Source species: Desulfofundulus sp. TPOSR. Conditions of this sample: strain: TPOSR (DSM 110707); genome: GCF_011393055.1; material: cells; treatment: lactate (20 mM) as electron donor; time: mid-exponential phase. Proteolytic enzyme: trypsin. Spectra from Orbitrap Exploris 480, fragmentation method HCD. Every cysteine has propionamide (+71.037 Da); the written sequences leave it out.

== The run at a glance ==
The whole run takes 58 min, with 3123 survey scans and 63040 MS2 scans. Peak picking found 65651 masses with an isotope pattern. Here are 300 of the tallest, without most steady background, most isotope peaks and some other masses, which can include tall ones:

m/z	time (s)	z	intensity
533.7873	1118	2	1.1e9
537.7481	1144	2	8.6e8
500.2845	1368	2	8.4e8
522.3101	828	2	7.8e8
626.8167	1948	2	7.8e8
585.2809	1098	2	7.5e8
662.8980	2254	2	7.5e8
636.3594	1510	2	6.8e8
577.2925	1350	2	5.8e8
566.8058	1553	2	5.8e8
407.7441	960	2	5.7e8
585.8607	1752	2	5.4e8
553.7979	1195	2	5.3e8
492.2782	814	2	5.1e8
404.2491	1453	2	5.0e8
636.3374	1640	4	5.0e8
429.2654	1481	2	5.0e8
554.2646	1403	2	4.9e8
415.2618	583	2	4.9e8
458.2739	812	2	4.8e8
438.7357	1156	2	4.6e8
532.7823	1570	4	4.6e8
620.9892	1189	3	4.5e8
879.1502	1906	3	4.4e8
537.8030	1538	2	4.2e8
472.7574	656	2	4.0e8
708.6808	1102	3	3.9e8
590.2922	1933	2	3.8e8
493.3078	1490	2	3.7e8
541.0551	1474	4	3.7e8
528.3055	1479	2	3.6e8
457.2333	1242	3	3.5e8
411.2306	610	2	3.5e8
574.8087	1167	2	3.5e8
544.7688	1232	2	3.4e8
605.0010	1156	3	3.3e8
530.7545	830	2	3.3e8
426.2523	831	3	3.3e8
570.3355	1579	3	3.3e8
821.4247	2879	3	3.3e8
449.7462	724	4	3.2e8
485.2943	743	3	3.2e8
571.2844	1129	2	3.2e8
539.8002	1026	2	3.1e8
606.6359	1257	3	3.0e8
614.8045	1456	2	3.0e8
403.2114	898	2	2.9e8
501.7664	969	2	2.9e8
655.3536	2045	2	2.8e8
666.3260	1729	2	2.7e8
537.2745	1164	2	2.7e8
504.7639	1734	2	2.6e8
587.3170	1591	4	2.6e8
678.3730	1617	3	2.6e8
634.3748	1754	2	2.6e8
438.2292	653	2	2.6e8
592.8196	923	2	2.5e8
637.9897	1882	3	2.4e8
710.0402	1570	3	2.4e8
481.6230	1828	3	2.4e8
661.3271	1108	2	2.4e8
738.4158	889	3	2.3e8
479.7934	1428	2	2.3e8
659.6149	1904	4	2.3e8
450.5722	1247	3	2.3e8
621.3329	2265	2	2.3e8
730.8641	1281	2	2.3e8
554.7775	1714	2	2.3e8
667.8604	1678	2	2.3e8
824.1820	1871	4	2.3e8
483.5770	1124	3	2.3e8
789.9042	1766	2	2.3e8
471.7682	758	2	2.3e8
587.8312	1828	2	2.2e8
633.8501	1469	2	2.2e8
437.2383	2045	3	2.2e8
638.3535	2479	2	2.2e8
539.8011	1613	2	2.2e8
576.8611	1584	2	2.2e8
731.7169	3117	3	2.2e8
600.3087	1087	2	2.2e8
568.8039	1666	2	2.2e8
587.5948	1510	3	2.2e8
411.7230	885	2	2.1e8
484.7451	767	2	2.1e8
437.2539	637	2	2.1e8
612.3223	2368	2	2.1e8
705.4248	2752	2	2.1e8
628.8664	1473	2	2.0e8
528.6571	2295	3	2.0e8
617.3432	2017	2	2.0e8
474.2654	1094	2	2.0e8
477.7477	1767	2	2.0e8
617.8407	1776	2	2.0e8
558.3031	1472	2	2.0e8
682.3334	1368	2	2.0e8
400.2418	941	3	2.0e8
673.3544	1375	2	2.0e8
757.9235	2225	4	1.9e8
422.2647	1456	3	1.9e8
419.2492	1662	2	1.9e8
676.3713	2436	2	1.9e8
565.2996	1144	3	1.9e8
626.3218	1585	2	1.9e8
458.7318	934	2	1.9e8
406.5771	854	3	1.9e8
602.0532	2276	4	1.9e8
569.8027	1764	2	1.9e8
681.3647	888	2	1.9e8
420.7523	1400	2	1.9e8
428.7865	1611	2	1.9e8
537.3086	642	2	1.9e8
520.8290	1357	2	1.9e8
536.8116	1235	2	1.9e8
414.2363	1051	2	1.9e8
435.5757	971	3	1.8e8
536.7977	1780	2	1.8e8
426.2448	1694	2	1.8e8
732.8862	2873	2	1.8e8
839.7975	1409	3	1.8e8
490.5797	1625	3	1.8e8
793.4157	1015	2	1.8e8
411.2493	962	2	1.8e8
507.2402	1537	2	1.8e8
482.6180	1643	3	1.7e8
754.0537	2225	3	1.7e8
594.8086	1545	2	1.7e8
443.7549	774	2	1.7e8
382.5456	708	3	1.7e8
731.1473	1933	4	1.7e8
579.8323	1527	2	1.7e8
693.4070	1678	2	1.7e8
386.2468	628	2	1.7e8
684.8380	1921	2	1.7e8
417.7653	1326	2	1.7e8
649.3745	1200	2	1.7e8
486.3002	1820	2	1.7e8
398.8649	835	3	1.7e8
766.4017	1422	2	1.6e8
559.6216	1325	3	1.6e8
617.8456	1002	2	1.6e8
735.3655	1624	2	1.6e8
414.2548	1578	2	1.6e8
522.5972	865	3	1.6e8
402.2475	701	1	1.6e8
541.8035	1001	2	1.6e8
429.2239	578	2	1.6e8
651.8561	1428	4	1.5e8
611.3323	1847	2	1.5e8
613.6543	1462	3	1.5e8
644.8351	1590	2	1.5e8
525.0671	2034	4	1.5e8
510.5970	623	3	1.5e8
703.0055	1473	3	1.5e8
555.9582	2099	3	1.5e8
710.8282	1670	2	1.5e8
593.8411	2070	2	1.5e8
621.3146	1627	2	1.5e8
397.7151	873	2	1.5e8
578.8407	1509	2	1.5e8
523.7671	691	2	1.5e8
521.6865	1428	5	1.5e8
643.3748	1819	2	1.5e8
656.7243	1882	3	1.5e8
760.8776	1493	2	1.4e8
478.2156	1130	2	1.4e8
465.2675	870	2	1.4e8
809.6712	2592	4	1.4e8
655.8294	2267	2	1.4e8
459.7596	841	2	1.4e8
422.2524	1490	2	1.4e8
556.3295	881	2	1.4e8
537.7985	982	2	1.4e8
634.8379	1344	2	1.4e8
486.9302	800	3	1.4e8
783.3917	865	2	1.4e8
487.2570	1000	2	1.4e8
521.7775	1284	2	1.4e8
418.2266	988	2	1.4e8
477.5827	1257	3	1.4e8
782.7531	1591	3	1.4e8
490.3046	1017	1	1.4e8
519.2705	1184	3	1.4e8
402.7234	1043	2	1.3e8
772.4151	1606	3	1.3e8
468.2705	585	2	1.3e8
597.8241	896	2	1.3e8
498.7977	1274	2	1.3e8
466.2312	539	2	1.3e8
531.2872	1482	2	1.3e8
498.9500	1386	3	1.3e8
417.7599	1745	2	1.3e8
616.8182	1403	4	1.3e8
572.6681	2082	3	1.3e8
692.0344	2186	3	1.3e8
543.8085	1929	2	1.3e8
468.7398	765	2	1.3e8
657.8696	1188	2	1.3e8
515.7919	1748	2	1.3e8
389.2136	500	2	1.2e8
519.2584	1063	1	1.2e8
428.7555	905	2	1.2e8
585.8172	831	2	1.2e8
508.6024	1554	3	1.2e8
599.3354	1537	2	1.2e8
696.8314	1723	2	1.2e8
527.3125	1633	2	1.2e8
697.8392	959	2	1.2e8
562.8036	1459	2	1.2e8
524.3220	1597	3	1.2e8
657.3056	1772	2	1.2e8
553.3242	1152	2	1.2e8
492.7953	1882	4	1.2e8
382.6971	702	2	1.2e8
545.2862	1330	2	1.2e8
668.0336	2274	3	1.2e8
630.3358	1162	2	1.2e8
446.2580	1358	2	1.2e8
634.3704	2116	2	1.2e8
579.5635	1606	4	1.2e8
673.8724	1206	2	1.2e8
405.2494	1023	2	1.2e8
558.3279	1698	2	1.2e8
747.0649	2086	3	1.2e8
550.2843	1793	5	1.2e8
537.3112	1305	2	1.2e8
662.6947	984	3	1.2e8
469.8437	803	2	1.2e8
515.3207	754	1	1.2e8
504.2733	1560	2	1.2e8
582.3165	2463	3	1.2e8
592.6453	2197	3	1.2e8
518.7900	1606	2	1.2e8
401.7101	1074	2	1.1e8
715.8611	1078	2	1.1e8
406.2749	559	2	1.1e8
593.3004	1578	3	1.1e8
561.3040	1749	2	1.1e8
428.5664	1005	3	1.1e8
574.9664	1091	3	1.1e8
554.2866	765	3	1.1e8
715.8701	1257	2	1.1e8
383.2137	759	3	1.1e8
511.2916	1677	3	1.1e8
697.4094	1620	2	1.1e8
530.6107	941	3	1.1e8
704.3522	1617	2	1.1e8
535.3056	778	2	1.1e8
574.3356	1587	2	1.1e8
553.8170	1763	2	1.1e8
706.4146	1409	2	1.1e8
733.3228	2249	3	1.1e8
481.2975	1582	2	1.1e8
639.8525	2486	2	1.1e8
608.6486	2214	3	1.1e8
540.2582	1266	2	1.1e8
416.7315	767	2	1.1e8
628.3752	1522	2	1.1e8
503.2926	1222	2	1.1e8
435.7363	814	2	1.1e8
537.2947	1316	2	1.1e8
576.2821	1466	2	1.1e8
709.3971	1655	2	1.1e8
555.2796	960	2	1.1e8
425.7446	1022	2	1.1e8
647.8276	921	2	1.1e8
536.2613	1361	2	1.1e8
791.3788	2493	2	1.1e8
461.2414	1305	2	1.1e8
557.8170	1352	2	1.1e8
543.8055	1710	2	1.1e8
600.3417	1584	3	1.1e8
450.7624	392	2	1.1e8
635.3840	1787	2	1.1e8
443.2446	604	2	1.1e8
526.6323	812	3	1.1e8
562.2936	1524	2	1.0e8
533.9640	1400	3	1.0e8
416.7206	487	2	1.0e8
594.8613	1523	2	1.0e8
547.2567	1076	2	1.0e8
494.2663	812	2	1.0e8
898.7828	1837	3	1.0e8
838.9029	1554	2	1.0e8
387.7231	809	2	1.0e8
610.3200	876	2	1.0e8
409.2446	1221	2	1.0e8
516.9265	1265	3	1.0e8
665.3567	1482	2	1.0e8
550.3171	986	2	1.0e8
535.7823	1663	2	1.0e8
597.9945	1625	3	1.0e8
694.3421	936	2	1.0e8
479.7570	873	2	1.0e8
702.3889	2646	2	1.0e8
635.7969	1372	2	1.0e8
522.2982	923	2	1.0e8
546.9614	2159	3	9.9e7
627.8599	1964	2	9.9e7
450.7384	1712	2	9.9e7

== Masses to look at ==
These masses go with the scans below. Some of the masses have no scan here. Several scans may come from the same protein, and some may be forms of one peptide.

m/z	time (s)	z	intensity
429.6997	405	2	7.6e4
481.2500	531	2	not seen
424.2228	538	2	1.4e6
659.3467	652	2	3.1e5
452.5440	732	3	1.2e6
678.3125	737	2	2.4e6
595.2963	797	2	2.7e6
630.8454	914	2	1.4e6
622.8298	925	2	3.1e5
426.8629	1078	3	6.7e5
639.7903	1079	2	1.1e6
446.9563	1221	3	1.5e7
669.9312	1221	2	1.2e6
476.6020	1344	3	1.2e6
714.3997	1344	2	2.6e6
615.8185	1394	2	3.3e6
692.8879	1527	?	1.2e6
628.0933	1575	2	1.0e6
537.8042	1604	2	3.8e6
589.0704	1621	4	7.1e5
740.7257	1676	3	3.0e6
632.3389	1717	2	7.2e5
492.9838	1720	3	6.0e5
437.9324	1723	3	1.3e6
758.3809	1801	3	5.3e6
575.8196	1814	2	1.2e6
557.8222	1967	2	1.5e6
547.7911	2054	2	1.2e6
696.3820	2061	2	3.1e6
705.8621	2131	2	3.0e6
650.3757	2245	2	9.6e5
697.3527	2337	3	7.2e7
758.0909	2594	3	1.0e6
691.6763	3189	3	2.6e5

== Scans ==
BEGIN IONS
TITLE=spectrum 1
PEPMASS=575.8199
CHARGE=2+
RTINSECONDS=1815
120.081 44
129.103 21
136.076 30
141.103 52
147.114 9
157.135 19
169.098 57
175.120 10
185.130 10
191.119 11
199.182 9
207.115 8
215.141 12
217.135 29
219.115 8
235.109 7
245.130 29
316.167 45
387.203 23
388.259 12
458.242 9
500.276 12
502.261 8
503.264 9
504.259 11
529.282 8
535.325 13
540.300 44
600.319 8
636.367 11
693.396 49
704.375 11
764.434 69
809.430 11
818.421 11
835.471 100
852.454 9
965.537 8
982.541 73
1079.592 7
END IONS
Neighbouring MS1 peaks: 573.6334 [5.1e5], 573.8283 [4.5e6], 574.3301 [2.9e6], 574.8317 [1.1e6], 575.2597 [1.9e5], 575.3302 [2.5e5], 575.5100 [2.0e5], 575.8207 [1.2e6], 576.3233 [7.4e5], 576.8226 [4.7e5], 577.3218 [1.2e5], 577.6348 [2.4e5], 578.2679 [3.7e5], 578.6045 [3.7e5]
Proposed peptide: APFAAGTFGLAK
Posterior probability: 0.99
Annotation: y9 at 835.471, y10 at 982.541, y8 at 764.434, b2 at 169.098, a2 at 141.103, y7 at 693.396, b3 at 316.167, imm(F) at 120.081, y11^2 at 540.300, internal-PF-CO at 217.135, internal-PF at 245.130, b4 at 387.203, y1-H2O at 129.103, internal-LA-CO at 157.135, y5 at 535.325, y4 at 388.259, internal-FA-CO at 191.119, internal-LA at 185.130, b5 at 458.242, y1 at 147.114, internal-FA at 219.115, y11 at 1079.592

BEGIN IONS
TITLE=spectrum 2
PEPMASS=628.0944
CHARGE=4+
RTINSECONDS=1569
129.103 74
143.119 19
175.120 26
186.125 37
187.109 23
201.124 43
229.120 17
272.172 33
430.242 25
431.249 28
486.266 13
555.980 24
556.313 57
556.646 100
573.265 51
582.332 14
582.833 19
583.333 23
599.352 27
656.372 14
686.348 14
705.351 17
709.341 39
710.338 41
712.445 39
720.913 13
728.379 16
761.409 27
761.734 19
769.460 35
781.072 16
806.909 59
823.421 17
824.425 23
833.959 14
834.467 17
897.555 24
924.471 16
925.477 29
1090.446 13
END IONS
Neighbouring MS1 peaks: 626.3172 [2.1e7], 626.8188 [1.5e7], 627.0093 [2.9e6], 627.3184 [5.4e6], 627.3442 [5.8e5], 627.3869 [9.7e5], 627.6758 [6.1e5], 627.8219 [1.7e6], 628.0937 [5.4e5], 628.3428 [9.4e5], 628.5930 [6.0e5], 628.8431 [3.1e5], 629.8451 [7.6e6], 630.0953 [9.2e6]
Proposed peptide: no reliable match

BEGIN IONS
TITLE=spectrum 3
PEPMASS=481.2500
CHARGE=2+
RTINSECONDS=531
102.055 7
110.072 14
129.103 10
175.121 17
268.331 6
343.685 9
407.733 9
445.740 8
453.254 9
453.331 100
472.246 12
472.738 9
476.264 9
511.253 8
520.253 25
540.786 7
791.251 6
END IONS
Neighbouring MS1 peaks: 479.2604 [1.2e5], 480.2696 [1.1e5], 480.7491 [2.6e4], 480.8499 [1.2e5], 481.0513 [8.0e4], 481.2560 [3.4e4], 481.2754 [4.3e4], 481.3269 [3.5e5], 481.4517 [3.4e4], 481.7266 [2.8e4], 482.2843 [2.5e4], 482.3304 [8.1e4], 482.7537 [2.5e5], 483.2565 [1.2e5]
Proposed peptide: unidentified

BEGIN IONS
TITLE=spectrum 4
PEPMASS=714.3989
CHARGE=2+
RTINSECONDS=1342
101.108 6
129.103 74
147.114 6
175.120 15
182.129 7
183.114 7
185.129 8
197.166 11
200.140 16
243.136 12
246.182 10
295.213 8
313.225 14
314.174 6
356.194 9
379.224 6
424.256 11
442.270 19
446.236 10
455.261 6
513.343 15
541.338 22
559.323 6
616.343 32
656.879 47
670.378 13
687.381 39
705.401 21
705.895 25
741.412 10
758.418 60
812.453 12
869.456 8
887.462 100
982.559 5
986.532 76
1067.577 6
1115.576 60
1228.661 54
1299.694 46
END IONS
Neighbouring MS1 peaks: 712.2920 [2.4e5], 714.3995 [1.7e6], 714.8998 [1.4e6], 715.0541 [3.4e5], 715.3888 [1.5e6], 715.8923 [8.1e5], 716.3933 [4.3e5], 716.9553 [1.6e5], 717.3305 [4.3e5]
Proposed peptide: KALEVEAAGLAAER
Posterior probability: 0.99
Annotation: y9 at 887.462, y10 at 986.532, y11 at 1115.576, y8 at 758.418, y12 at 1228.661, y13 at 1299.694, y7 at 687.381, y6 at 616.343, prec-NH3^2 at 705.895, b5 at 541.338, prec-H2O^2 at 705.401, b4 at 442.270, b2 at 200.140, y1 at 175.120, a5 at 513.343, b3 at 313.225, b6 at 670.378, internal-LE at 243.136, b8 at 812.453, b4-H2O at 424.256, y4 at 446.236, b7 at 741.412, internal-AL at 185.129, b3-H2O at 295.213, b2-NH3 at 183.114, b2-H2O at 182.129, a1 at 101.108, y5 at 559.323, internal-ALE at 314.174, b10 at 982.559

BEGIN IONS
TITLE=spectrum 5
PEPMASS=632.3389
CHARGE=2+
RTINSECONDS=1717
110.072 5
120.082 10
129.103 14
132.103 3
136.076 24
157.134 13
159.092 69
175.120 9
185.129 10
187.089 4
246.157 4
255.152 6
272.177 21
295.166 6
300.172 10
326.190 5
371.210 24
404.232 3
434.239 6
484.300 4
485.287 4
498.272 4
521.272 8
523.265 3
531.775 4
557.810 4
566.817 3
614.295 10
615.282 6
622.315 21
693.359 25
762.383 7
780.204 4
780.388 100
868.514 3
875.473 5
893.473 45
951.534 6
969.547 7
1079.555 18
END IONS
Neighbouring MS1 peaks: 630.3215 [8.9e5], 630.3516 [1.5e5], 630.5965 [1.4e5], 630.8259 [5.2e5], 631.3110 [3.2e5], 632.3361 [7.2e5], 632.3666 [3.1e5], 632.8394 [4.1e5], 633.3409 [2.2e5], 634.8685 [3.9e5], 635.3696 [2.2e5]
Proposed peptide: ALWLSATSGTTR
Posterior probability: 0.99
Annotation: y8 at 780.388, imm(W) at 159.092, y9 at 893.473, y7 at 693.359, b3 at 371.210, y6 at 622.315, internal-LW-CO at 272.177, y10 at 1079.555, a2 at 157.134, internal-LW at 300.172, b2 at 185.129, y1 at 175.120, y5 at 521.272, y8-H2O at 762.383, y4 at 434.239, y9-H2O at 875.473, y10-NH3^2 at 531.775, b4 at 484.300

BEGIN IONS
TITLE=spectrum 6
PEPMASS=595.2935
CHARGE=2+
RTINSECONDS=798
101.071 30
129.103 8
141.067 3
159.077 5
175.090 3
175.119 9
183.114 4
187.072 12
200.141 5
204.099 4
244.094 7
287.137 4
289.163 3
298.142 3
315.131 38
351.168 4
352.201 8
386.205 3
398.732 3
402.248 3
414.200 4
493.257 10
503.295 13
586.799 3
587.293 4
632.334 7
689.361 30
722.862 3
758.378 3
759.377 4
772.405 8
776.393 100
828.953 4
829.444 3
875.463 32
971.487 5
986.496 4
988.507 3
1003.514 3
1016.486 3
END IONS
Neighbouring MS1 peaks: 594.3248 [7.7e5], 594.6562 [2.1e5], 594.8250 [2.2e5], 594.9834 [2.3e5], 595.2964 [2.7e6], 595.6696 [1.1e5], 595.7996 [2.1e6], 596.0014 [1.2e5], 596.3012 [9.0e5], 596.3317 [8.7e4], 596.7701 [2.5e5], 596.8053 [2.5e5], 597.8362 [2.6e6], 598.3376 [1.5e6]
Proposed peptide: ADQVSGETLNR
Posterior probability: 0.90
Annotation: y7 at 776.393, b3 at 315.131, y8 at 875.463, y6 at 689.361, imm(Q) at 101.071, y4 at 503.295, b2 at 187.072, y9-H2O^2 at 493.257, y1 at 175.119, internal-DQ at 244.094, y5 at 632.334, a2 at 159.077, b4 at 414.200, a3 at 287.137, y9-NH3 at 986.496, y3 at 402.248, a4 at 386.205, y2 at 289.163, y7-H2O at 758.378, y9 at 1003.514

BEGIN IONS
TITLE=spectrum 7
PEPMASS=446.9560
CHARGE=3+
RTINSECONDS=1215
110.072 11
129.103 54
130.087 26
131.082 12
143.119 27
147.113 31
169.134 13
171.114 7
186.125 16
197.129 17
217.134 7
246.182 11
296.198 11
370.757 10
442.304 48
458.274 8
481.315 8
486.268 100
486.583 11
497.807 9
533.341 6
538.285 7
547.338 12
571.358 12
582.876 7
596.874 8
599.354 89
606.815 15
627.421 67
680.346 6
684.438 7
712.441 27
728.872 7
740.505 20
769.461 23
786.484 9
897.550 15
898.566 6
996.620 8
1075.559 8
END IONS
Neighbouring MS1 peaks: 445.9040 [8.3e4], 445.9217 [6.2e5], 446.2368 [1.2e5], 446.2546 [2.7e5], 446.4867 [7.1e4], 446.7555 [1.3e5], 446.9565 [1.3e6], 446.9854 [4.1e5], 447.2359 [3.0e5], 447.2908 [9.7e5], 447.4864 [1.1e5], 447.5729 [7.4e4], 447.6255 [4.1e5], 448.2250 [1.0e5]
Proposed peptide: RLSELLGKPVVK
Posterior probability: 0.99
Annotation: b4 at 486.268, b5 at 599.354, y6 at 627.421, y1-H2O at 129.103, y4 at 442.304, y1 at 147.113, b6 at 712.441, internal-LG-CO at 143.119, y1-NH3 at 130.087, b7 at 769.461, y7 at 740.505, internal-PV at 197.129, internal-GK at 186.125, b8 at 897.550, internal-PV-CO at 169.134, b10^2 at 547.338, a5 at 571.358, internal-PVV at 296.198, y2 at 246.182, y7^2 at 370.757, b9^2 at 497.807, b11^2 at 596.874, a4 at 458.274, a6 at 684.438, y11-H2O^2 at 582.876, internal-LG at 171.114

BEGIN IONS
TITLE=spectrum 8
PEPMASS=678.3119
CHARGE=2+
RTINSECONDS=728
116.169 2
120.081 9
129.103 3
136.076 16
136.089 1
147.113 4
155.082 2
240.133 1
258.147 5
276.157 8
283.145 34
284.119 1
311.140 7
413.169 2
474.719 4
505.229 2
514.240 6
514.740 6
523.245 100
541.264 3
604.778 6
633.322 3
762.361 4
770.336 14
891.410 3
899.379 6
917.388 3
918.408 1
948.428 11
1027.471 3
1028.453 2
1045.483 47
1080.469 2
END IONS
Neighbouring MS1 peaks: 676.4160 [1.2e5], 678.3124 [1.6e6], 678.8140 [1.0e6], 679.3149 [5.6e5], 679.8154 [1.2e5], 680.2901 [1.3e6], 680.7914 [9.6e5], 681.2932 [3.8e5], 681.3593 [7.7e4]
Proposed peptide: FYPGEEKNDEK
Posterior probability: 0.99
Annotation: y9^2 at 523.245, y9 at 1045.483, a2 at 283.145, imm(Y) at 136.076, y8 at 948.428, imm(F) at 120.081, y2 at 276.157, b2 at 311.140, y9-H2O^2 isotope at 514.740, y10^2 at 604.778, y9-H2O^2 at 514.240, y2-H2O at 258.147, y8^2 at 474.719, y1 at 147.113, y6 at 762.361, y5 at 633.322, y1-H2O at 129.103, y9-H2O at 1027.471, internal-PGEEK at 541.264, y7 at 891.410, internal-PGEE at 413.169, y9-NH3 at 1028.453, y4 at 505.229, internal-PG at 155.082, b9 at 1080.469

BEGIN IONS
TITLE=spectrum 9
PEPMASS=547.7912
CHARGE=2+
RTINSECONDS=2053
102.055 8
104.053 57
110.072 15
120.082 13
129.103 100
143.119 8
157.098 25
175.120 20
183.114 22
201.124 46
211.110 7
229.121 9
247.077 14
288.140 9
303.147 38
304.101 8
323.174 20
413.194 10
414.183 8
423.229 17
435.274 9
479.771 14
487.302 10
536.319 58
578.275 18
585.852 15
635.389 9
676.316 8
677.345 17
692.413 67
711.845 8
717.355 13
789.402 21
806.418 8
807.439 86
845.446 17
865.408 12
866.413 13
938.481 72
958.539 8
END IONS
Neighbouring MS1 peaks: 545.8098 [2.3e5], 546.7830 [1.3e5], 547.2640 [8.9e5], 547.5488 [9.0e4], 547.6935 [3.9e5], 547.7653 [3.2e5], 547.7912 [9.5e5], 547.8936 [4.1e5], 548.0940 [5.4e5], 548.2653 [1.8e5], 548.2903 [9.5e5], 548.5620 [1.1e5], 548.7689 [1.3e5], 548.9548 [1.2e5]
Proposed peptide: GVMDGVTFLR
Posterior probability: 0.99
Annotation: a2 at 129.103, y7 at 807.439, y8 at 938.481, y6 at 692.413, y4 at 536.319, imm(M) at 104.053, internal-VT at 201.124, b2 at 157.098, internal-VT-H2O at 183.114, y1 at 175.120, internal-MD at 247.077, imm(F) at 120.082, y5 at 635.389, y3 at 435.274, b3 at 288.140
Likely co-fragmented peptide: RPDGSYIKFDENAAVIIKDDKSPR [z=5] - y4 at 487.302, y6 at 717.355, y7 at 845.446, y8 at 958.539

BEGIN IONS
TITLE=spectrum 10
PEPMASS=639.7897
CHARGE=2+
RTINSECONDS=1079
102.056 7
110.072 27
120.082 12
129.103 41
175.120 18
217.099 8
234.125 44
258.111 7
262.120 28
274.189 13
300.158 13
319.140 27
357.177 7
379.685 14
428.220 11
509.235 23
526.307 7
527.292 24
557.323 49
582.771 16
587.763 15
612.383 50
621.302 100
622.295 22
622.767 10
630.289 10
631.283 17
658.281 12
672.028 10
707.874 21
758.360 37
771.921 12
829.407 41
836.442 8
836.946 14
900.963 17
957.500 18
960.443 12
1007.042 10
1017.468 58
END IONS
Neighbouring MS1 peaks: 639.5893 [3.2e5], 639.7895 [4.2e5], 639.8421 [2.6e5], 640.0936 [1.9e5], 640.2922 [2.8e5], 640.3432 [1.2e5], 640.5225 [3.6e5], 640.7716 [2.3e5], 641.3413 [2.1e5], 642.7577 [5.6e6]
Proposed peptide: NFGMAHPEGYR
Posterior probability: 0.99
Annotation: y5 at 621.302, y9 at 1017.468, a2 at 234.125, y7 at 829.407, y6 at 758.360, b2 at 262.120, b3 at 319.140, imm(H) at 110.072, y9^2 at 509.235, y1 at 175.120, prec-NH3^2 at 631.283, y10^2 at 582.771, y6^2 at 379.685, y8 at 960.443, b6 at 658.281, imm(F) at 120.082, a6 at 630.289, imm(E) at 102.056

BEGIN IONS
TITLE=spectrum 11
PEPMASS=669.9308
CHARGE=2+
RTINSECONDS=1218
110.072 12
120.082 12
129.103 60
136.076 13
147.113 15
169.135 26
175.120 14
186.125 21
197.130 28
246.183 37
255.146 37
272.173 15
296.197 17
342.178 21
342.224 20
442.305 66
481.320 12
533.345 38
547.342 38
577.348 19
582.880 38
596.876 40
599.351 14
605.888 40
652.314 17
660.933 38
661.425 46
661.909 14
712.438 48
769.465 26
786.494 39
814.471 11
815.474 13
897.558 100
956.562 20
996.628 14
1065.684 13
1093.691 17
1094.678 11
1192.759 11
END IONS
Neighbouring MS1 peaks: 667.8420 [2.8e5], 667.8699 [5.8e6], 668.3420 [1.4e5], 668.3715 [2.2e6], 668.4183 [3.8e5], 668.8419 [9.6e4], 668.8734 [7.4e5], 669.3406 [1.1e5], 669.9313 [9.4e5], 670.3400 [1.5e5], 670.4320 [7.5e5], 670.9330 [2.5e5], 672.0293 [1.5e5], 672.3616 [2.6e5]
Same neutral mass as scan 7, at another charge and at about the same time. Recurring here: that scan's b6, b7, b8, b10^2, b11^2, y1, y2 and y4.
Proposed peptide: RLSELLGKPVVK
Posterior probability: 0.99
Annotation: b8 at 897.558, y4 at 442.305, y1-H2O at 129.103, b6 at 712.438, prec-NH3^2 at 661.425, b11^2 at 596.876, prec-H2O^2 at 660.933, b10^2 at 547.342, y11-H2O^2 at 582.880, y2 at 246.183, internal-PV at 197.130, internal-PV-CO at 169.135, b7 at 769.465, internal-GK at 186.125, b10 at 1093.691, internal-PVV at 296.197, y1 at 147.113, b5 at 599.351, a10 at 1065.684, b11 at 1192.759

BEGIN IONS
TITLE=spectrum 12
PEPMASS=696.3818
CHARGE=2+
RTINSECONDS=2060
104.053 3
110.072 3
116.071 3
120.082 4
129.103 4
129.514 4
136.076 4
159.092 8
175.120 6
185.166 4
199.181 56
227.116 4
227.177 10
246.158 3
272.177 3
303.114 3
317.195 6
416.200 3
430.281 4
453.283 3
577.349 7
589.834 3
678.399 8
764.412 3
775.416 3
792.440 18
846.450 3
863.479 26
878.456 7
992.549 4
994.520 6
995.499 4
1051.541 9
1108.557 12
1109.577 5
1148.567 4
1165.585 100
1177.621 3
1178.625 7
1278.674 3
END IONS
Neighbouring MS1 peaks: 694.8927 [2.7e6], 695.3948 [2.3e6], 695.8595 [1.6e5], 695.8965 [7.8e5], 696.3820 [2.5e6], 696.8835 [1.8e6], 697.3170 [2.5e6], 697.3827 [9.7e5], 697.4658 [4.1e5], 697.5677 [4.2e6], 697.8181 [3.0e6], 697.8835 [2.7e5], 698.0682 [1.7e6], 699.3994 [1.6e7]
Proposed peptide: LIGGGMANTFLAAR
Posterior probability: 0.99
Annotation: y12 at 1165.585, a2 at 199.181, y8 at 863.479, y7 at 792.440, y11 at 1108.557, b2 at 227.177, y10 at 1051.541, y6 at 678.399, y5 at 577.349, y3 at 317.195, y1 at 175.120, y9 at 994.520, y4 at 430.281, y12-NH3 at 1148.567, imm(F) at 120.082, y2 at 246.158, y13 at 1278.674, imm(M) at 104.053, y7-NH3 at 775.416, internal-GGGM at 303.114, y8-NH3 at 846.450

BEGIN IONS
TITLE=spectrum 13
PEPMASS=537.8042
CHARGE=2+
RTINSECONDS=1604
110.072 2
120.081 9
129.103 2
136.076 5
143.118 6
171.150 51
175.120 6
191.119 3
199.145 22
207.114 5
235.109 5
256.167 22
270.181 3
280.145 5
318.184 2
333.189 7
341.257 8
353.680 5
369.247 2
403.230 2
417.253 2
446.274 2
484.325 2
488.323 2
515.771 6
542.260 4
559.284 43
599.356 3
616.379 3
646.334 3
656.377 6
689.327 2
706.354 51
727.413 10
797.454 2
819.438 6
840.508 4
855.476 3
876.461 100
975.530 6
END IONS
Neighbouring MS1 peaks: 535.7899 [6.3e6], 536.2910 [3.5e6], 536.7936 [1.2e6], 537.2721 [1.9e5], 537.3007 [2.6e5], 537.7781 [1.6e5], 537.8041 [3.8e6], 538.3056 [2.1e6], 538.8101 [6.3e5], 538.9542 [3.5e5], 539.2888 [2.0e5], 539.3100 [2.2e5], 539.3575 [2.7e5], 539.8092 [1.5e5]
Proposed peptide: VVGIFPEGTR
Posterior probability: 0.99
Annotation: y8 at 876.461, a2 at 171.150, y6 at 706.354, y5 at 559.284, b3 at 256.167, b2 at 199.145, imm(F) at 120.081, a4 at 341.257, y3 at 333.189, y9 at 975.530, y7 at 819.438, y1 at 175.120, y6^2 at 353.680, y5^2 at 280.145, y5-NH3 at 542.260, internal-VGI at 270.181, b4 at 369.247, internal-VGIF at 417.253, internal-GIF at 318.184, y6-NH3 at 689.327

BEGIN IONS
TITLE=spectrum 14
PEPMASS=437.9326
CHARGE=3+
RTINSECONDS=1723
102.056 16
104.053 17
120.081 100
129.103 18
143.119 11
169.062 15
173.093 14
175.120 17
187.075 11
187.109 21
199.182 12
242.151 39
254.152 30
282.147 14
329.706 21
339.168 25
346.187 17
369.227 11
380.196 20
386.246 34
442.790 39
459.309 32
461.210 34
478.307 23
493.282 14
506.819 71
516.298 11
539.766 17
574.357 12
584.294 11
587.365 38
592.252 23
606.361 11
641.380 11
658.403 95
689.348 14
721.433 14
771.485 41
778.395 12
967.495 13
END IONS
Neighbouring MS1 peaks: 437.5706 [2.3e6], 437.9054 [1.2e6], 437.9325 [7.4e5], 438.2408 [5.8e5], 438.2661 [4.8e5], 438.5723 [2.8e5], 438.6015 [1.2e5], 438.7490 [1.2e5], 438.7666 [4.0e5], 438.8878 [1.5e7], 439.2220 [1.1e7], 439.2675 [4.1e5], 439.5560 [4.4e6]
Proposed peptide: EGIGALLAQGVKR
Posterior probability: 0.99
Annotation: y6 at 658.403, y10^2 at 506.819, y7 at 771.485, internal-IGA at 242.151, y8^2 at 442.790, y5 at 587.365, y7^2 at 386.246, y4 at 459.309, b4-H2O at 339.168, y9^2 at 478.307, y6^2 at 329.706, y1 at 175.120, a1 at 102.056, b2-H2O at 169.062, b3-H2O at 282.147, y6-NH3 at 641.380, b2 at 187.075
Likely co-fragmented peptide: ELHIILMDNGR [z=3] - y3 at 346.187, b3 at 380.196, y4 at 461.210, b4 at 493.282, y5 at 592.252, b5 at 606.361

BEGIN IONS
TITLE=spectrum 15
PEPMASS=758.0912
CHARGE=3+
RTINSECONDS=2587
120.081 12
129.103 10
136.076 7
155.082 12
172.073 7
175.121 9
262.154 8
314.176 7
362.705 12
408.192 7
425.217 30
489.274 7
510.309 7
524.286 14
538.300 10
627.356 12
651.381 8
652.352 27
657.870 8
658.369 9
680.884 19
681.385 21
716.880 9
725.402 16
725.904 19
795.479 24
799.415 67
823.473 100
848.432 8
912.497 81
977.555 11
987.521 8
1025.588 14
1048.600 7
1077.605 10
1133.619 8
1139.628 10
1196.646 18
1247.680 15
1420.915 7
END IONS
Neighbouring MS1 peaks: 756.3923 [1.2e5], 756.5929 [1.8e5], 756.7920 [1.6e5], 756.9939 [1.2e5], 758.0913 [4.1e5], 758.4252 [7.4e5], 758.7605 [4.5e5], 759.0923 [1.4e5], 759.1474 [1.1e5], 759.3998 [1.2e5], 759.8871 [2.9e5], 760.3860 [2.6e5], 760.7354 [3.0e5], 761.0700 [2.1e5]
Proposed peptide: LDRLEPVPGVGNIIFQVYSR
Posterior probability: 0.99
Annotation: b7 at 823.473, y7 at 912.497, y6 at 799.415, y3 at 425.217, y5 at 652.352, a7 at 795.479, b13^2 isotope at 681.385, y13^2 isotope at 725.904, b13^2 at 680.884, y10 at 1196.646, y13^2 at 725.402, b12 at 1247.680, y4 at 524.286, y8 at 1025.588, internal-PG at 155.082, b5 at 627.356, imm(F) at 120.081, b6^2 at 362.705, b9 at 977.555, internal-PGVGNI at 538.300, y9 at 1139.628, y1 at 175.121, y13-NH3^2 at 716.880, b11 at 1133.619, y2 at 262.154, internal-GN at 172.073, b9^2 at 489.274, y3-NH3 at 408.192, b5^2 at 314.176, imm(Y) at 136.076

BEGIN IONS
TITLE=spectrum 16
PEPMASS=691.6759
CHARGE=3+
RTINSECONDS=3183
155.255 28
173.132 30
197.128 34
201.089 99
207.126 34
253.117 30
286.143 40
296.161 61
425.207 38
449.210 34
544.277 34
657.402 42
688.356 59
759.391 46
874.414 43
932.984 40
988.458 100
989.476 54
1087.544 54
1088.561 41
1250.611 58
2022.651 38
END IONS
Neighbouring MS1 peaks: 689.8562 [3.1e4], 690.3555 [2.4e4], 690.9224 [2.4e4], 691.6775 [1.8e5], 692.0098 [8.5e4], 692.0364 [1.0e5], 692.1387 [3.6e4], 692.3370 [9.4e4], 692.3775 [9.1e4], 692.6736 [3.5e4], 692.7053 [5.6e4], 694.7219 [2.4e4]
Proposed peptide: (pyro)-QLAELADVYVNDAFGTAHR
Posterior probability: 0.90
Annotation: y9 at 988.458, internal-AE at 201.089, b3 at 296.161, y6 at 688.356, y11 at 1250.611, y10 at 1087.544, y7 at 759.391, y8 at 874.414, internal-ADV at 286.143, b4 at 425.207, y10^2 at 544.277, a2 at 197.128

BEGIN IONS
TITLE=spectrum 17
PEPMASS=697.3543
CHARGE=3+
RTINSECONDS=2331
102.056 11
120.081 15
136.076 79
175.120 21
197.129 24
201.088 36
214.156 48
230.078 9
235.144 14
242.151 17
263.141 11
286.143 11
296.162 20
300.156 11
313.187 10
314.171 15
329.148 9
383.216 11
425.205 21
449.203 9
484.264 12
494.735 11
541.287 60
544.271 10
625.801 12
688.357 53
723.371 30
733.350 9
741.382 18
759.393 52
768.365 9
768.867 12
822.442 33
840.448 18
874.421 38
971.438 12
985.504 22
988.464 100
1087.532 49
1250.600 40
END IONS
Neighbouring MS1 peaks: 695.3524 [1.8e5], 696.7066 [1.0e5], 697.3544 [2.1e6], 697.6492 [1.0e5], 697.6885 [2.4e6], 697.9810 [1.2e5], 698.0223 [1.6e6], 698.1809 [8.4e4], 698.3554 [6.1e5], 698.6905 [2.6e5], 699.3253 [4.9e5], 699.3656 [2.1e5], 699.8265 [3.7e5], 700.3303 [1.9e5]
Relative to scan 16, the neutral mass is about 17.04 Da heavier. Shared peaks include that scan's y6, y7, y8, y9, y10, y10^2 and y11. Moved by the same mass: scan 16's b3 to 313.187.
Proposed peptide: QLAELADVYVNDAFGTAHR
Posterior probability: 0.99
Annotation: y9 at 988.464, imm(Y) at 136.076, y5 at 541.287, y6 at 688.357, y7 at 759.393, y10 at 1087.532, a2 at 214.156, y11 at 1250.600, y8 at 874.421, internal-AE at 201.088, b8-H2O at 822.442, b7-H2O at 723.371, b9-H2O at 985.504, b4-NH3 at 425.205, y1 at 175.120, b3-NH3 at 296.162, b7 at 741.382, b8 at 840.448, b2 at 242.151, internal-LAE at 314.171, imm(F) at 120.081, internal-VY-CO at 235.144, y9-NH3 at 971.438, y14^2 isotope at 768.867, y11^2 at 625.801, y4 at 484.264, internal-ADV at 286.143, internal-LAD at 300.156, internal-VY at 263.141, y3 at 383.216, imm(E) at 102.056, y9^2 at 494.735, b3 at 313.187, y10^2 at 544.271, internal-ADVY at 449.203, y14^2 at 768.365, internal-VND at 329.148, internal-ND at 230.078

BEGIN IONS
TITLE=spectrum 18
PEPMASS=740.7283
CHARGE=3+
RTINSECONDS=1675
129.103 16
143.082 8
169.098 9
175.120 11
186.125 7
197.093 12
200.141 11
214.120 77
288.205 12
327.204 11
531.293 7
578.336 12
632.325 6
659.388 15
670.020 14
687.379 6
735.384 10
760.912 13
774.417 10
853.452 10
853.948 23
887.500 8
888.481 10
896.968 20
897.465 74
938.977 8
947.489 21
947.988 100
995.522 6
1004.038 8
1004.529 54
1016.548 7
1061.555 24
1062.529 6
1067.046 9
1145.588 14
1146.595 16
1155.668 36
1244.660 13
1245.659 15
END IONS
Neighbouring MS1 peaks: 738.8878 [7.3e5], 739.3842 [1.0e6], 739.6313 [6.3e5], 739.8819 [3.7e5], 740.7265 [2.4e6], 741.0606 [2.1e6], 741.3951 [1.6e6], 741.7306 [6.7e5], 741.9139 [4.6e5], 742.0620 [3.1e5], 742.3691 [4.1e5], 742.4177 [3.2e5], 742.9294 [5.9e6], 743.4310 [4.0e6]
Proposed peptide: VNLTSGEFKVEELDKNELR
Posterior probability: 0.99
Annotation: b2 at 214.120, y16^2 at 947.489, y15^2 at 896.968, y9 isotope at 1146.595, y5 at 659.388, y10 isotope at 1245.659, y9 at 1145.588, y10 at 1244.660, y2 at 288.205, b2-NH3 at 197.093, y1 at 175.120, b3 at 327.204, y14^2 at 853.452, y6 at 774.417, y7 at 887.500, y16-NH3^2 at 938.977, y17^2 at 1004.038, a2 at 186.125, y8 at 1016.548, y4 at 531.293, y17-NH3^2 at 995.522

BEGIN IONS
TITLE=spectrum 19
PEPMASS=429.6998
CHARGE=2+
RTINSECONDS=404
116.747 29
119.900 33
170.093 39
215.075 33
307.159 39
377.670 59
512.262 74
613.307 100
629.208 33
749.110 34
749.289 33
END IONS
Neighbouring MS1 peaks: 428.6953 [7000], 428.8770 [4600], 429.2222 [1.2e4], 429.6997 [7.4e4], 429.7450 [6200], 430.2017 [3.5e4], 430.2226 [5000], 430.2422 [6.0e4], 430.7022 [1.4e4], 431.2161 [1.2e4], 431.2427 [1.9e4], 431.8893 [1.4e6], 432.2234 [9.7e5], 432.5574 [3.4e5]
Proposed peptide: NMTHAER
Posterior probability: 0.60
Annotation: y5 at 613.307, y4 at 512.262, y5^2 at 307.159

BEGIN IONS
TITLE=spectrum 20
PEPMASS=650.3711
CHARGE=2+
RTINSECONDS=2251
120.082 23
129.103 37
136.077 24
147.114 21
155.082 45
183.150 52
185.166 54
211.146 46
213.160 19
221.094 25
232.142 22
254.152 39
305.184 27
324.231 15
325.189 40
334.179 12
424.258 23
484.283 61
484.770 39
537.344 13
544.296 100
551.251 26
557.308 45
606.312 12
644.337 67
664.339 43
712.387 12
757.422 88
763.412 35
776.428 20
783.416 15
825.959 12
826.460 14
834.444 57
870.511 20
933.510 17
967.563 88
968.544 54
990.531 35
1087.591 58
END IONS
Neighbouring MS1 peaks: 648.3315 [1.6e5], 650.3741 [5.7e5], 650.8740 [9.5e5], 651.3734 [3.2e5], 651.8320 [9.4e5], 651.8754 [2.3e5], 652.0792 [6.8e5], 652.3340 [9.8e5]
Proposed peptide: VLPGVAVLMDTGK
Posterior probability: 0.99
Annotation: y11^2 at 544.296, y11 at 1087.591, y8 at 834.444, a2 at 185.166, y6 at 664.339, internal-PGVA at 325.189, internal-PGV at 254.152, y1-H2O at 129.103, y7 at 763.412, y10 at 990.531, y3 at 305.184, y5 at 551.251, internal-PGVAV at 424.258, y1 at 147.114, b2 at 213.160, y9 at 933.510, b6 at 537.344
Likely co-fragmented peptide: YGLPILSPIDGR [z=2] - b2 at 221.094, y2 at 232.142, b3 at 334.179, y5 at 557.308, y6 at 644.337, y7 at 757.422, y8 at 870.511, y9 at 967.563

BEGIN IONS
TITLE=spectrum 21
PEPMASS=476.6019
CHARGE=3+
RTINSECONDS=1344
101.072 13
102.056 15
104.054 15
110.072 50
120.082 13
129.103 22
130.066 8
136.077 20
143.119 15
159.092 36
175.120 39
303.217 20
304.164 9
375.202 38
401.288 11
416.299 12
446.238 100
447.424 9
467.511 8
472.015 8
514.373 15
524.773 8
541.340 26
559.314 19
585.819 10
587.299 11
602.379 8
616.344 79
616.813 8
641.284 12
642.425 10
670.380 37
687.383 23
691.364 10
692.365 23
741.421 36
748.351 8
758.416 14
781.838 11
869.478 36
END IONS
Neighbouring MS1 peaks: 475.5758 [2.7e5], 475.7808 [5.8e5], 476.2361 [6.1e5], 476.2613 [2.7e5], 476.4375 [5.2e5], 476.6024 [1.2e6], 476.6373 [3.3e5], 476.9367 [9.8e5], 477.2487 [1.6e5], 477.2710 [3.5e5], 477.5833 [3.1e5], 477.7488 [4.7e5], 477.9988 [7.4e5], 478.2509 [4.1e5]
The same neutral mass as scan 4, in a different charge state and at about the same time. Recurring here: scan 4's b5, b6, b7, y1, y4, y6, y7 and y8.
Proposed peptide: KALEVEAAGLAAER
Posterior probability: 0.99
Annotation: y4 at 446.238, y6 at 616.344, y1 at 175.120, y3 at 375.202, b6 at 670.380, b7 at 741.421, b9 at 869.478, b5 at 541.340, y7 at 687.383, imm(E) at 102.056, y8 at 758.416, y2 at 304.164

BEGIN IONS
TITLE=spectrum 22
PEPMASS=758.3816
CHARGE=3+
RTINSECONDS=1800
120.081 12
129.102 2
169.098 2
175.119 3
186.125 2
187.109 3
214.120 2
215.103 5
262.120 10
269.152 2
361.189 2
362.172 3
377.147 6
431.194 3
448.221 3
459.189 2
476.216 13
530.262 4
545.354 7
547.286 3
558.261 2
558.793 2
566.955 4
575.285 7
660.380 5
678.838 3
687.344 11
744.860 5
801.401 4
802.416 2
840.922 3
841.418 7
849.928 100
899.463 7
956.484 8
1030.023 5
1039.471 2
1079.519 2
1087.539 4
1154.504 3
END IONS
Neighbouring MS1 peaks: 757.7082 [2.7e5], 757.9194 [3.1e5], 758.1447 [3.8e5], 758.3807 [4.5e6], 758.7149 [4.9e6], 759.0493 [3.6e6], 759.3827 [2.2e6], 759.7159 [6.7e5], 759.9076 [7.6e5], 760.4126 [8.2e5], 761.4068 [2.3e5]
Proposed peptide: VDFNVPLDQEGNVADDTRIR
Posterior probability: 0.99
Annotation: y15^2 at 849.928, b4 at 476.216, imm(F) at 120.081, y12^2 at 687.344, internal-FN at 262.120, y17^2 at 956.484, b5 at 575.285, y4 at 545.354, y16^2 at 899.463, y15-NH3^2 at 841.418, internal-DFN at 377.147, b2 at 215.103, y5 at 660.380, y13^2 at 744.860, y18^2 at 1030.023, y14^2 at 801.401, y19^2 at 1087.539, y15-H2O^2 at 840.922, a5 at 547.286, y1 at 175.119, a4 at 448.221, b3 at 362.172, y12-NH3^2 at 678.838, a2 at 187.109, y10^2 at 558.793, internal-FNV at 361.189, b4-NH3 at 459.189, internal-NV-CO at 186.125, b5-NH3 at 558.261, internal-NV at 214.120

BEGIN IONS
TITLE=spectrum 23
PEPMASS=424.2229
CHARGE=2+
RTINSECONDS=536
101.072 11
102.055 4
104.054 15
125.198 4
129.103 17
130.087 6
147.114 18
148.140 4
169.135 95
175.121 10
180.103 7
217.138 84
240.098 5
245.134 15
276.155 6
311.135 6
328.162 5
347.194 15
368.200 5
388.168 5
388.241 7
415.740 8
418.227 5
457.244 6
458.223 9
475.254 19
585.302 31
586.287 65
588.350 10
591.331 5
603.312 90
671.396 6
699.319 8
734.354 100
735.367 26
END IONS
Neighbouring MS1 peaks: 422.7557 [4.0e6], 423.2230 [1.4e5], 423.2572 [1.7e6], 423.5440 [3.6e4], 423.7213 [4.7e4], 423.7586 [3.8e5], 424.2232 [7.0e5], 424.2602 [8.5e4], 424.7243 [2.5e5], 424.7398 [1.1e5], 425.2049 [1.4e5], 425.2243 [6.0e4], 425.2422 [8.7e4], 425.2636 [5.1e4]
Proposed peptide: LMQQAEK
Posterior probability: 0.98
Annotation: y6 at 734.354, y5 at 603.312, a2 at 217.138, y5-NH3 at 586.287, y5-H2O at 585.302, y4 at 475.254, y1 at 147.114, y1-H2O at 129.103, imm(M) at 104.054, y3 at 347.194, b2 at 245.134, imm(Q) at 101.072, y4-NH3 at 458.223, y1-NH3 at 130.087, y2 at 276.155, y4-H2O at 457.244, internal-QQA at 328.162, internal-MQQ at 388.168, imm(E) at 102.055

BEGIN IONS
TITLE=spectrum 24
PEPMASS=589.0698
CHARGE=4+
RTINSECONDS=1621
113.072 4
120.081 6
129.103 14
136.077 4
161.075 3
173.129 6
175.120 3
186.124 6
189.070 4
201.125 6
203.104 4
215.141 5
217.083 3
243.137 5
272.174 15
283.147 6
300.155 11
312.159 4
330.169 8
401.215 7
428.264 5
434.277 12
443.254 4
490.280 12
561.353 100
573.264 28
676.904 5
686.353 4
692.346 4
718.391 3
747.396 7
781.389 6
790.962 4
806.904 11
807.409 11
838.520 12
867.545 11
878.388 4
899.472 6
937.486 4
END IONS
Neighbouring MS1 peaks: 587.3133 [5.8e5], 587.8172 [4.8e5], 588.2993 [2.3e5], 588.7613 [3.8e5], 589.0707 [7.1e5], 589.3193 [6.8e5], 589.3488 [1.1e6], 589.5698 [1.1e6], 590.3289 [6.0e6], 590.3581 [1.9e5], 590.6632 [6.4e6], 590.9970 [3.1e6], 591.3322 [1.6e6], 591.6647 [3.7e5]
Proposed peptide: no confident match

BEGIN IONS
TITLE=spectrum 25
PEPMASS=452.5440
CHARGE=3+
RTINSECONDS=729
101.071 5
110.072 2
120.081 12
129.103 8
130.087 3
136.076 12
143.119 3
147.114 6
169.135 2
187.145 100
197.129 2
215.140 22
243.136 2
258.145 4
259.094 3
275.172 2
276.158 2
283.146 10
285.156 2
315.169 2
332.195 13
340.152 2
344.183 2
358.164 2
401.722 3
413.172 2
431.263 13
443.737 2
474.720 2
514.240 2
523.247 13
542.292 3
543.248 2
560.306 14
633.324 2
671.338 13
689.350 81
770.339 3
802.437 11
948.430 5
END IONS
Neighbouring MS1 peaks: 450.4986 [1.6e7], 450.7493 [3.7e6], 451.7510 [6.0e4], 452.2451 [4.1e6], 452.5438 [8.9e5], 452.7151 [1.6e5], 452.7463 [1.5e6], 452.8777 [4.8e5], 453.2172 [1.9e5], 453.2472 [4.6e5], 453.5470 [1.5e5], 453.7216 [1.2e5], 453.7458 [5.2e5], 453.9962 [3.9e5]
Same neutral mass as scan 8, in a different charge state and at about the same time. Shared peaks include scan 8's y1, y2, y5, y8, y8^2 and y9^2.
Proposed peptide: FYPGEEKNDEK
Posterior probability: 0.99
Annotation: y9^2 at 523.247, imm(Y) at 136.076, imm(F) at 120.081, a2 at 283.146, y1-H2O at 129.103, y1 at 147.114, y8 at 948.430, y2-H2O at 258.145, y1-NH3 at 130.087, y2 at 276.158, y8^2 at 474.720, y9-H2O^2 at 514.240, y5 at 633.324
Likely co-fragmented peptide: TLEEVGQK [z=2] - b2 at 215.140, y2 at 275.172, y3 at 332.195, b3 at 344.183, y4 at 431.263, y5 at 560.306, y6 at 689.350, y7 at 802.437

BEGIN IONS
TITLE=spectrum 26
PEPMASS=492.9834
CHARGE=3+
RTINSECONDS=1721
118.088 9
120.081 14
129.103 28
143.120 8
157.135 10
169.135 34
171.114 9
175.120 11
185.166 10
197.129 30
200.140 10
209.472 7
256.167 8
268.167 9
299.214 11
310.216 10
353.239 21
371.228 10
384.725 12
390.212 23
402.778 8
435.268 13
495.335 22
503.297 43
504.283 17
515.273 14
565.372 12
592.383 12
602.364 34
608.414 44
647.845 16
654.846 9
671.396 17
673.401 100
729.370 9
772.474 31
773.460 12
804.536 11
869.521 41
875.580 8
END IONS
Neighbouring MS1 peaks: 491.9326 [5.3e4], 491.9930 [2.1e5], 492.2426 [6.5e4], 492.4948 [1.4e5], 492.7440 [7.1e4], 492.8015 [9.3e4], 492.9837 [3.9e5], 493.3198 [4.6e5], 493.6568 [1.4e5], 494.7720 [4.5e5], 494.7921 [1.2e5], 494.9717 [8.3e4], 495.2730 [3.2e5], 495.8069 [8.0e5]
Proposed peptide: AKVPVLPVAVINTR
Posterior probability: 0.99
Annotation: y6 at 673.401, b6 at 608.414, y4 at 503.297, y8 at 869.521, y5 at 602.364, internal-VP-CO at 169.135, y7 at 772.474, internal-VP at 197.129, y3 at 390.212, b5 at 495.335, b7^2 at 353.239, y8^2 at 435.268, b12-H2O^2 at 592.383, b8 at 804.536, y1 at 175.120, b3 at 299.214, internal-PVL at 310.216, b2 at 200.140, internal-VA at 171.114, internal-PVA at 268.167, internal-VA-CO at 143.120, b9 at 875.580, b8^2 at 402.778

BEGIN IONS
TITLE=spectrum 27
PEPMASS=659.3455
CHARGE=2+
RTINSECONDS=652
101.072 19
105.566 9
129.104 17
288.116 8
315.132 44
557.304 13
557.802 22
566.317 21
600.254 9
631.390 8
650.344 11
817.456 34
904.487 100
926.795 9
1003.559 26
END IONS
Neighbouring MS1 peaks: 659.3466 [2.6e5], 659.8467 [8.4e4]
Compared with scan 6, the neutral mass is about 128.10 Da heavier. The peaks in common include that scan's b3. Shifted by that mass: that scan's y4 to 631.390 (y5 here), y6 to 817.456 (y7 here), y7 to 904.487 (y8 here), y8 to 1003.559 (y9 here).
Proposed peptide: ADQVSGETLNRK
Posterior probability: 0.90
Annotation: y8 at 904.487, b3 at 315.132, y7 at 817.456, y9 at 1003.559, y10-NH3^2 at 557.802, y10^2 at 566.317, imm(Q) at 101.072, y1-H2O at 129.104, y10-H2O^2 at 557.304, prec-H2O^2 at 650.344, y5 at 631.390

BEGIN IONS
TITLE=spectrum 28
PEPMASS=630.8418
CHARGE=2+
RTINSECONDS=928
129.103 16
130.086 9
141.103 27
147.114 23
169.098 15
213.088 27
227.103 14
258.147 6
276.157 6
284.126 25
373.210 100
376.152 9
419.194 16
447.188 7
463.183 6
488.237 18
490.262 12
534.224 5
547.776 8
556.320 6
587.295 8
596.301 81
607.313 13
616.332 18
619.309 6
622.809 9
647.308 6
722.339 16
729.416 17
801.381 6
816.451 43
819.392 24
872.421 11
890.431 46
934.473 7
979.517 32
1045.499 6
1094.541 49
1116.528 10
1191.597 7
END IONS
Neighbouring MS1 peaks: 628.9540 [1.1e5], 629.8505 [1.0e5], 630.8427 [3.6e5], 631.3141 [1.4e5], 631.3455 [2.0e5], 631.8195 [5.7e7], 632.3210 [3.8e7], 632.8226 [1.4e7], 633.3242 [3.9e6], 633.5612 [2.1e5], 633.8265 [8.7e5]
Proposed peptide: unknown
Part of the spectrum fits: APDYSIKDPEK [z=2] - y1 at 147.114, b2 at 169.098, y2 at 276.157, b3 at 284.126, y3 at 373.210, b4 at 447.188, y4 at 488.237, y5 at 616.332, b6 at 647.308, y6 at 729.416, y7 at 816.451, b8 at 890.431, y9 at 1094.541, b10 at 1116.528, y10 at 1191.597

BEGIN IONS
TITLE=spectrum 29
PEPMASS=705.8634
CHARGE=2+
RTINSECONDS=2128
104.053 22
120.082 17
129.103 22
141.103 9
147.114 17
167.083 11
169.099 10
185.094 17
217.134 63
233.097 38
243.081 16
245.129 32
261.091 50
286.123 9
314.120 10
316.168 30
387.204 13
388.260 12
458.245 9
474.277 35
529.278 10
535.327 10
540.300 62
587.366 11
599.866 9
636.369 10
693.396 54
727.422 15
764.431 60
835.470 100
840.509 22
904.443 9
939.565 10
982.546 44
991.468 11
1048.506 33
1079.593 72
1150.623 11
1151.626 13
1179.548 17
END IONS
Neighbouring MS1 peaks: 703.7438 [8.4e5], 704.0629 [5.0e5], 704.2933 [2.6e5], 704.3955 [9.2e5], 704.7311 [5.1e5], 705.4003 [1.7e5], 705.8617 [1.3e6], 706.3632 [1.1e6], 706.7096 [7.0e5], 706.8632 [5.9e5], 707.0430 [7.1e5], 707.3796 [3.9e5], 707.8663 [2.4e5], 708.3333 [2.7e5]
Compared with scan 1, the neutral mass is about 260.09 Da heavier. Shared peaks include that scan's y4, y5, y7, y8, y9, y10, y11 and y11^2.
Proposed peptide: EMAPFAAGTFGLAK
Posterior probability: 0.99
Annotation: y9 at 835.470, y11 at 1079.593, internal-PF-CO at 217.134, y11^2 at 540.300, y8 at 764.431, y7 at 693.396, b2 at 261.091, y10 at 982.546, a2 at 233.097, internal-PF at 245.129, internal-APF at 316.168, y1-H2O at 129.103, imm(M) at 104.053, imm(F) at 120.082, y1 at 147.114, b2-H2O at 243.081, y12 isotope at 1151.626, internal-APFA at 387.204, y4 at 388.260, y12 at 1150.623, internal-AP at 169.099, y6 at 636.369, y5 at 535.327, b3-H2O at 314.120, internal-AP-CO at 141.103

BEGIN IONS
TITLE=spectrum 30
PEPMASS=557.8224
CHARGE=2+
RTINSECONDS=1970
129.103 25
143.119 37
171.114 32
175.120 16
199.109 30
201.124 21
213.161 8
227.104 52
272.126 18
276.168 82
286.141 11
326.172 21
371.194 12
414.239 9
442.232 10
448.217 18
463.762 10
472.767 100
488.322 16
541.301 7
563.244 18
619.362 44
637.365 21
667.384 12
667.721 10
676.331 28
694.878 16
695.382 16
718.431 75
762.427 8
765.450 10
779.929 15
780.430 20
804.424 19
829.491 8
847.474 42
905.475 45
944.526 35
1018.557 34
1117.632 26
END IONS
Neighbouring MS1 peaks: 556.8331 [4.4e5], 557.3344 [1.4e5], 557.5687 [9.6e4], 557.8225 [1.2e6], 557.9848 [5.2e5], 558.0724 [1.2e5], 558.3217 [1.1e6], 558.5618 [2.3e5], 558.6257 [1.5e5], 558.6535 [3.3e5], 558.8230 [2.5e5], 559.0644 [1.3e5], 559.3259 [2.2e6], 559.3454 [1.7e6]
Proposed peptide: VAPEVMSILR
Posterior probability: 0.99
Annotation: y8^2 at 472.767, y6 at 718.431, y5 at 619.362, y7 at 847.474, a2 at 143.119, y8 at 944.526, b2 at 171.114, internal-PEV at 326.172, y1 at 175.120, y4 at 488.322, y8-H2O^2 at 463.762
Likely co-fragmented peptide: LGLDGVVLTKLDGDTR [z=3] - y2 at 276.168, y4 at 448.217, y5 at 563.244, y6 at 676.331, y7 at 804.424, y8 at 905.475, y9 at 1018.557, y10 at 1117.632

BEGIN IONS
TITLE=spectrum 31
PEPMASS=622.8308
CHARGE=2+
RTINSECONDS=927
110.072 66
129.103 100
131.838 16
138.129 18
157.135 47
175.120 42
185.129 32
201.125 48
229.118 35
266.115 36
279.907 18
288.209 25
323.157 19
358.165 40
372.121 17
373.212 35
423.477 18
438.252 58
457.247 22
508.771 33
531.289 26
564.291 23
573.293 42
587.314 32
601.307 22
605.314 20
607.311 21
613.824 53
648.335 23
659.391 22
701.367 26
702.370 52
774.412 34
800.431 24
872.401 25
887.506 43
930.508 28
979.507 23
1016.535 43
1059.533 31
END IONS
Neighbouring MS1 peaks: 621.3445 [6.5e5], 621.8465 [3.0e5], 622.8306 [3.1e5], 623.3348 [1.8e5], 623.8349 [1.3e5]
Compared with scan 18, this peptide measures about 975.52 Da lighter. Recurring here: scan 18's y1, y2, y4, y5, y6, y7 and y8.
Proposed peptide: VEELDKNELR
Posterior probability: 0.99
Annotation: prec-H2O^2 at 613.824, a2 at 201.125, y8 at 1016.535, y7 at 887.506, y1 at 175.120, y9^2 at 573.293, b3 at 358.165, b2 at 229.118, y6 at 774.412, y8^2 at 508.771, y4 at 531.289, y2 at 288.209, y9-H2O^2 at 564.291, y5 at 659.391

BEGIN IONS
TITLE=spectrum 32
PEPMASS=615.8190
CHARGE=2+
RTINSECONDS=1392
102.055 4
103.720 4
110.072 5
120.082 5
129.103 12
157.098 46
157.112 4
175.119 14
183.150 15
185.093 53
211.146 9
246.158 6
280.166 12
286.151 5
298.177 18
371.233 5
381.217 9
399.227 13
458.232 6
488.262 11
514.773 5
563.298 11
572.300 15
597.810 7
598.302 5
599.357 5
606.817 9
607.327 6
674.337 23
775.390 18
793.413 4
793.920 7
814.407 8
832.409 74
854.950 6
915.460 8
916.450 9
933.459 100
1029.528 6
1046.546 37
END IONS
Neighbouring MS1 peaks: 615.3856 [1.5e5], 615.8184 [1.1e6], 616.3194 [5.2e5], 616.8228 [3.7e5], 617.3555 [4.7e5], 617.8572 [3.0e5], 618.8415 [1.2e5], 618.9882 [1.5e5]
Proposed peptide: SPLTGTWNQAR
Posterior probability: 0.99
Annotation: y8 at 933.459, y7 at 832.409, b2 at 185.093, a2 at 157.098, y9 at 1046.546, y5 at 674.337, b3 at 298.177, y6 at 775.390, y10^2 at 572.300, internal-PL-CO at 183.150, y1 at 175.119, b4 at 399.227, b3-H2O at 280.166, y4 at 488.262, y10-H2O^2 at 563.298, internal-PL at 211.146, prec-H2O^2 at 606.817, b4-H2O at 381.217, y8-H2O at 915.460, y7-H2O at 814.407, y8-H2O^2 at 458.232, y9-NH3 at 1029.528, y2 at 246.158, a4 at 371.233, y9-H2O^2 at 514.773

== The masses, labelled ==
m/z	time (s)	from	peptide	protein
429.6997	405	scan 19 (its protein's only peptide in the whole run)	NMTHAER (uncertain)	BrnT family toxin (A0A6N7INX3), if the peptide is right (rests on one peptide)
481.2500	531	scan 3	unknown	-
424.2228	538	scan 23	LMQQAEK	accA
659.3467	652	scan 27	ADQVSGETLNRK	Aldehyde:ferredoxin oxidoreductase (A0A1M6F8R4)
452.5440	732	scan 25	FYPGEEKNDEK	pgk
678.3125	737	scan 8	FYPGEEKNDEK	pgk
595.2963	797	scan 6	ADQVSGETLNR	Aldehyde:ferredoxin oxidoreductase (A0A1M6F8R4)
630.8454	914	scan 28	unknown	-
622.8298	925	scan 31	VEELDKNELR	Aldehyde:ferredoxin oxidoreductase (A0A1M6F8R4)
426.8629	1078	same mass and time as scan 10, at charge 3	NFGMAHPEGYR	accA
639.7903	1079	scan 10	NFGMAHPEGYR	accA
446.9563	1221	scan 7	RLSELLGKPVVK	pgk
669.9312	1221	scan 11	RLSELLGKPVVK	pgk
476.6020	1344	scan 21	KALEVEAAGLAAER	Transcriptional regulator, GntR family (A0A1M6B7C8)
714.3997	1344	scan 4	KALEVEAAGLAAER	Transcriptional regulator, GntR family (A0A1M6B7C8)
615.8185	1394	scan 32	SPLTGTWNQAR	Aldehyde:ferredoxin oxidoreductase (A0A1M6F8R4)
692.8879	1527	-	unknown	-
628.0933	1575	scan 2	unknown	-
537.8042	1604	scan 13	VVGIFPEGTR	1-acyl-sn-glycerol-3-phosphate acyltransferase (A0A1M6HHK8)
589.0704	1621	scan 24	unknown	-
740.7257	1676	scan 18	VNLTSGEFKVEELDKNELR	Aldehyde:ferredoxin oxidoreductase (A0A1M6F8R4)
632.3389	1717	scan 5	ALWLSATSGTTR	Transcriptional regulator, GntR family (A0A1M6B7C8)
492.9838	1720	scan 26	AKVPVLPVAVINTR	1-acyl-sn-glycerol-3-phosphate acyltransferase (A0A1M6HHK8)
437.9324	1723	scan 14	EGIGALLAQGVKR	Aldehyde:ferredoxin oxidoreductase (A0A1M6F8R4)
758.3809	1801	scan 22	VDFNVPLDQEGNVADDTRIR	pgk
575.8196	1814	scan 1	APFAAGTFGLAK	pgk
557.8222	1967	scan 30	VAPEVMSILR	NADPH-dependent glutamate synthase beta chain (A0A1M6AGP7)
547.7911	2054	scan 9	GVMDGVTFLR	NADPH-dependent glutamate synthase beta chain (A0A1M6AGP7)
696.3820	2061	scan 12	LIGGGMANTFLAAR	pgk
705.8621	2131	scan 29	EMAPFAAGTFGLAK	pgk
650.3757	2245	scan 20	VLPGVAVLMDTGK	pgk
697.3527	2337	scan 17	QLAELADVYVNDAFGTAHR	pgk
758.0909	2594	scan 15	LDRLEPVPGVGNIIFQVYSR	Tetrapyrrole methylase family protein / MazG family protein (A0A1M6DV47)
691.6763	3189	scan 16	(pyro)-QLAELADVYVNDAFGTAHR	pgk

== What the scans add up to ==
- Scans 1, 7, 8, 11, 12, 16, 17, 20, 22, 25 and 29: 8 peptides of Phosphoglycerate kinase (pgk, A0A1M6C497, Desulfofundulus thermosubterraneus). These scans cover residues 19-38, 79-90, 119-129, 133-151, 216-229, 323-336 and 383-395 of its 395 residues.
- Scans 4, 5 and 21: 2 peptides of Transcriptional regulator, GntR family (SAMN02745219_00333, A0A1M6B7C8, Desulfofundulus thermosubterraneus). These scans cover residues 106-119 and 185-196 of its 245 residues.
- Scans 6, 14, 18, 27, 31 and 32: 6 peptides of Aldehyde:ferredoxin oxidoreductase (SAMN02745219_01404, A0A1M6F8R4, Desulfofundulus thermosubterraneus). These scans cover residues 12-30, 84-94, 268-279 and 395-407 of its 627 residues.
- Scans 9 and 30: 2 peptides of NADPH-dependent glutamate synthase beta chain (SAMN02745219_00142, A0A1M6AGP7, Desulfofundulus thermosubterraneus). These scans cover residues 74-83 and 314-323 of its 928 residues.
- Scans 10 and 23: 2 peptides of Acetyl-coenzyme A carboxylase carboxyl transferase subunit alpha (accA, A0A1M6K6R8, Desulfofundulus thermosubterraneus). These scans cover residues 125-135 and 140-146 of its 321 residues.
- Scans 13 and 26: 2 peptides of 1-acyl-sn-glycerol-3-phosphate acyltransferase (SAMN02745219_02020, A0A1M6HHK8, Desulfofundulus thermosubterraneus). These scans cover residues 105-114 and 134-147 of its 196 residues.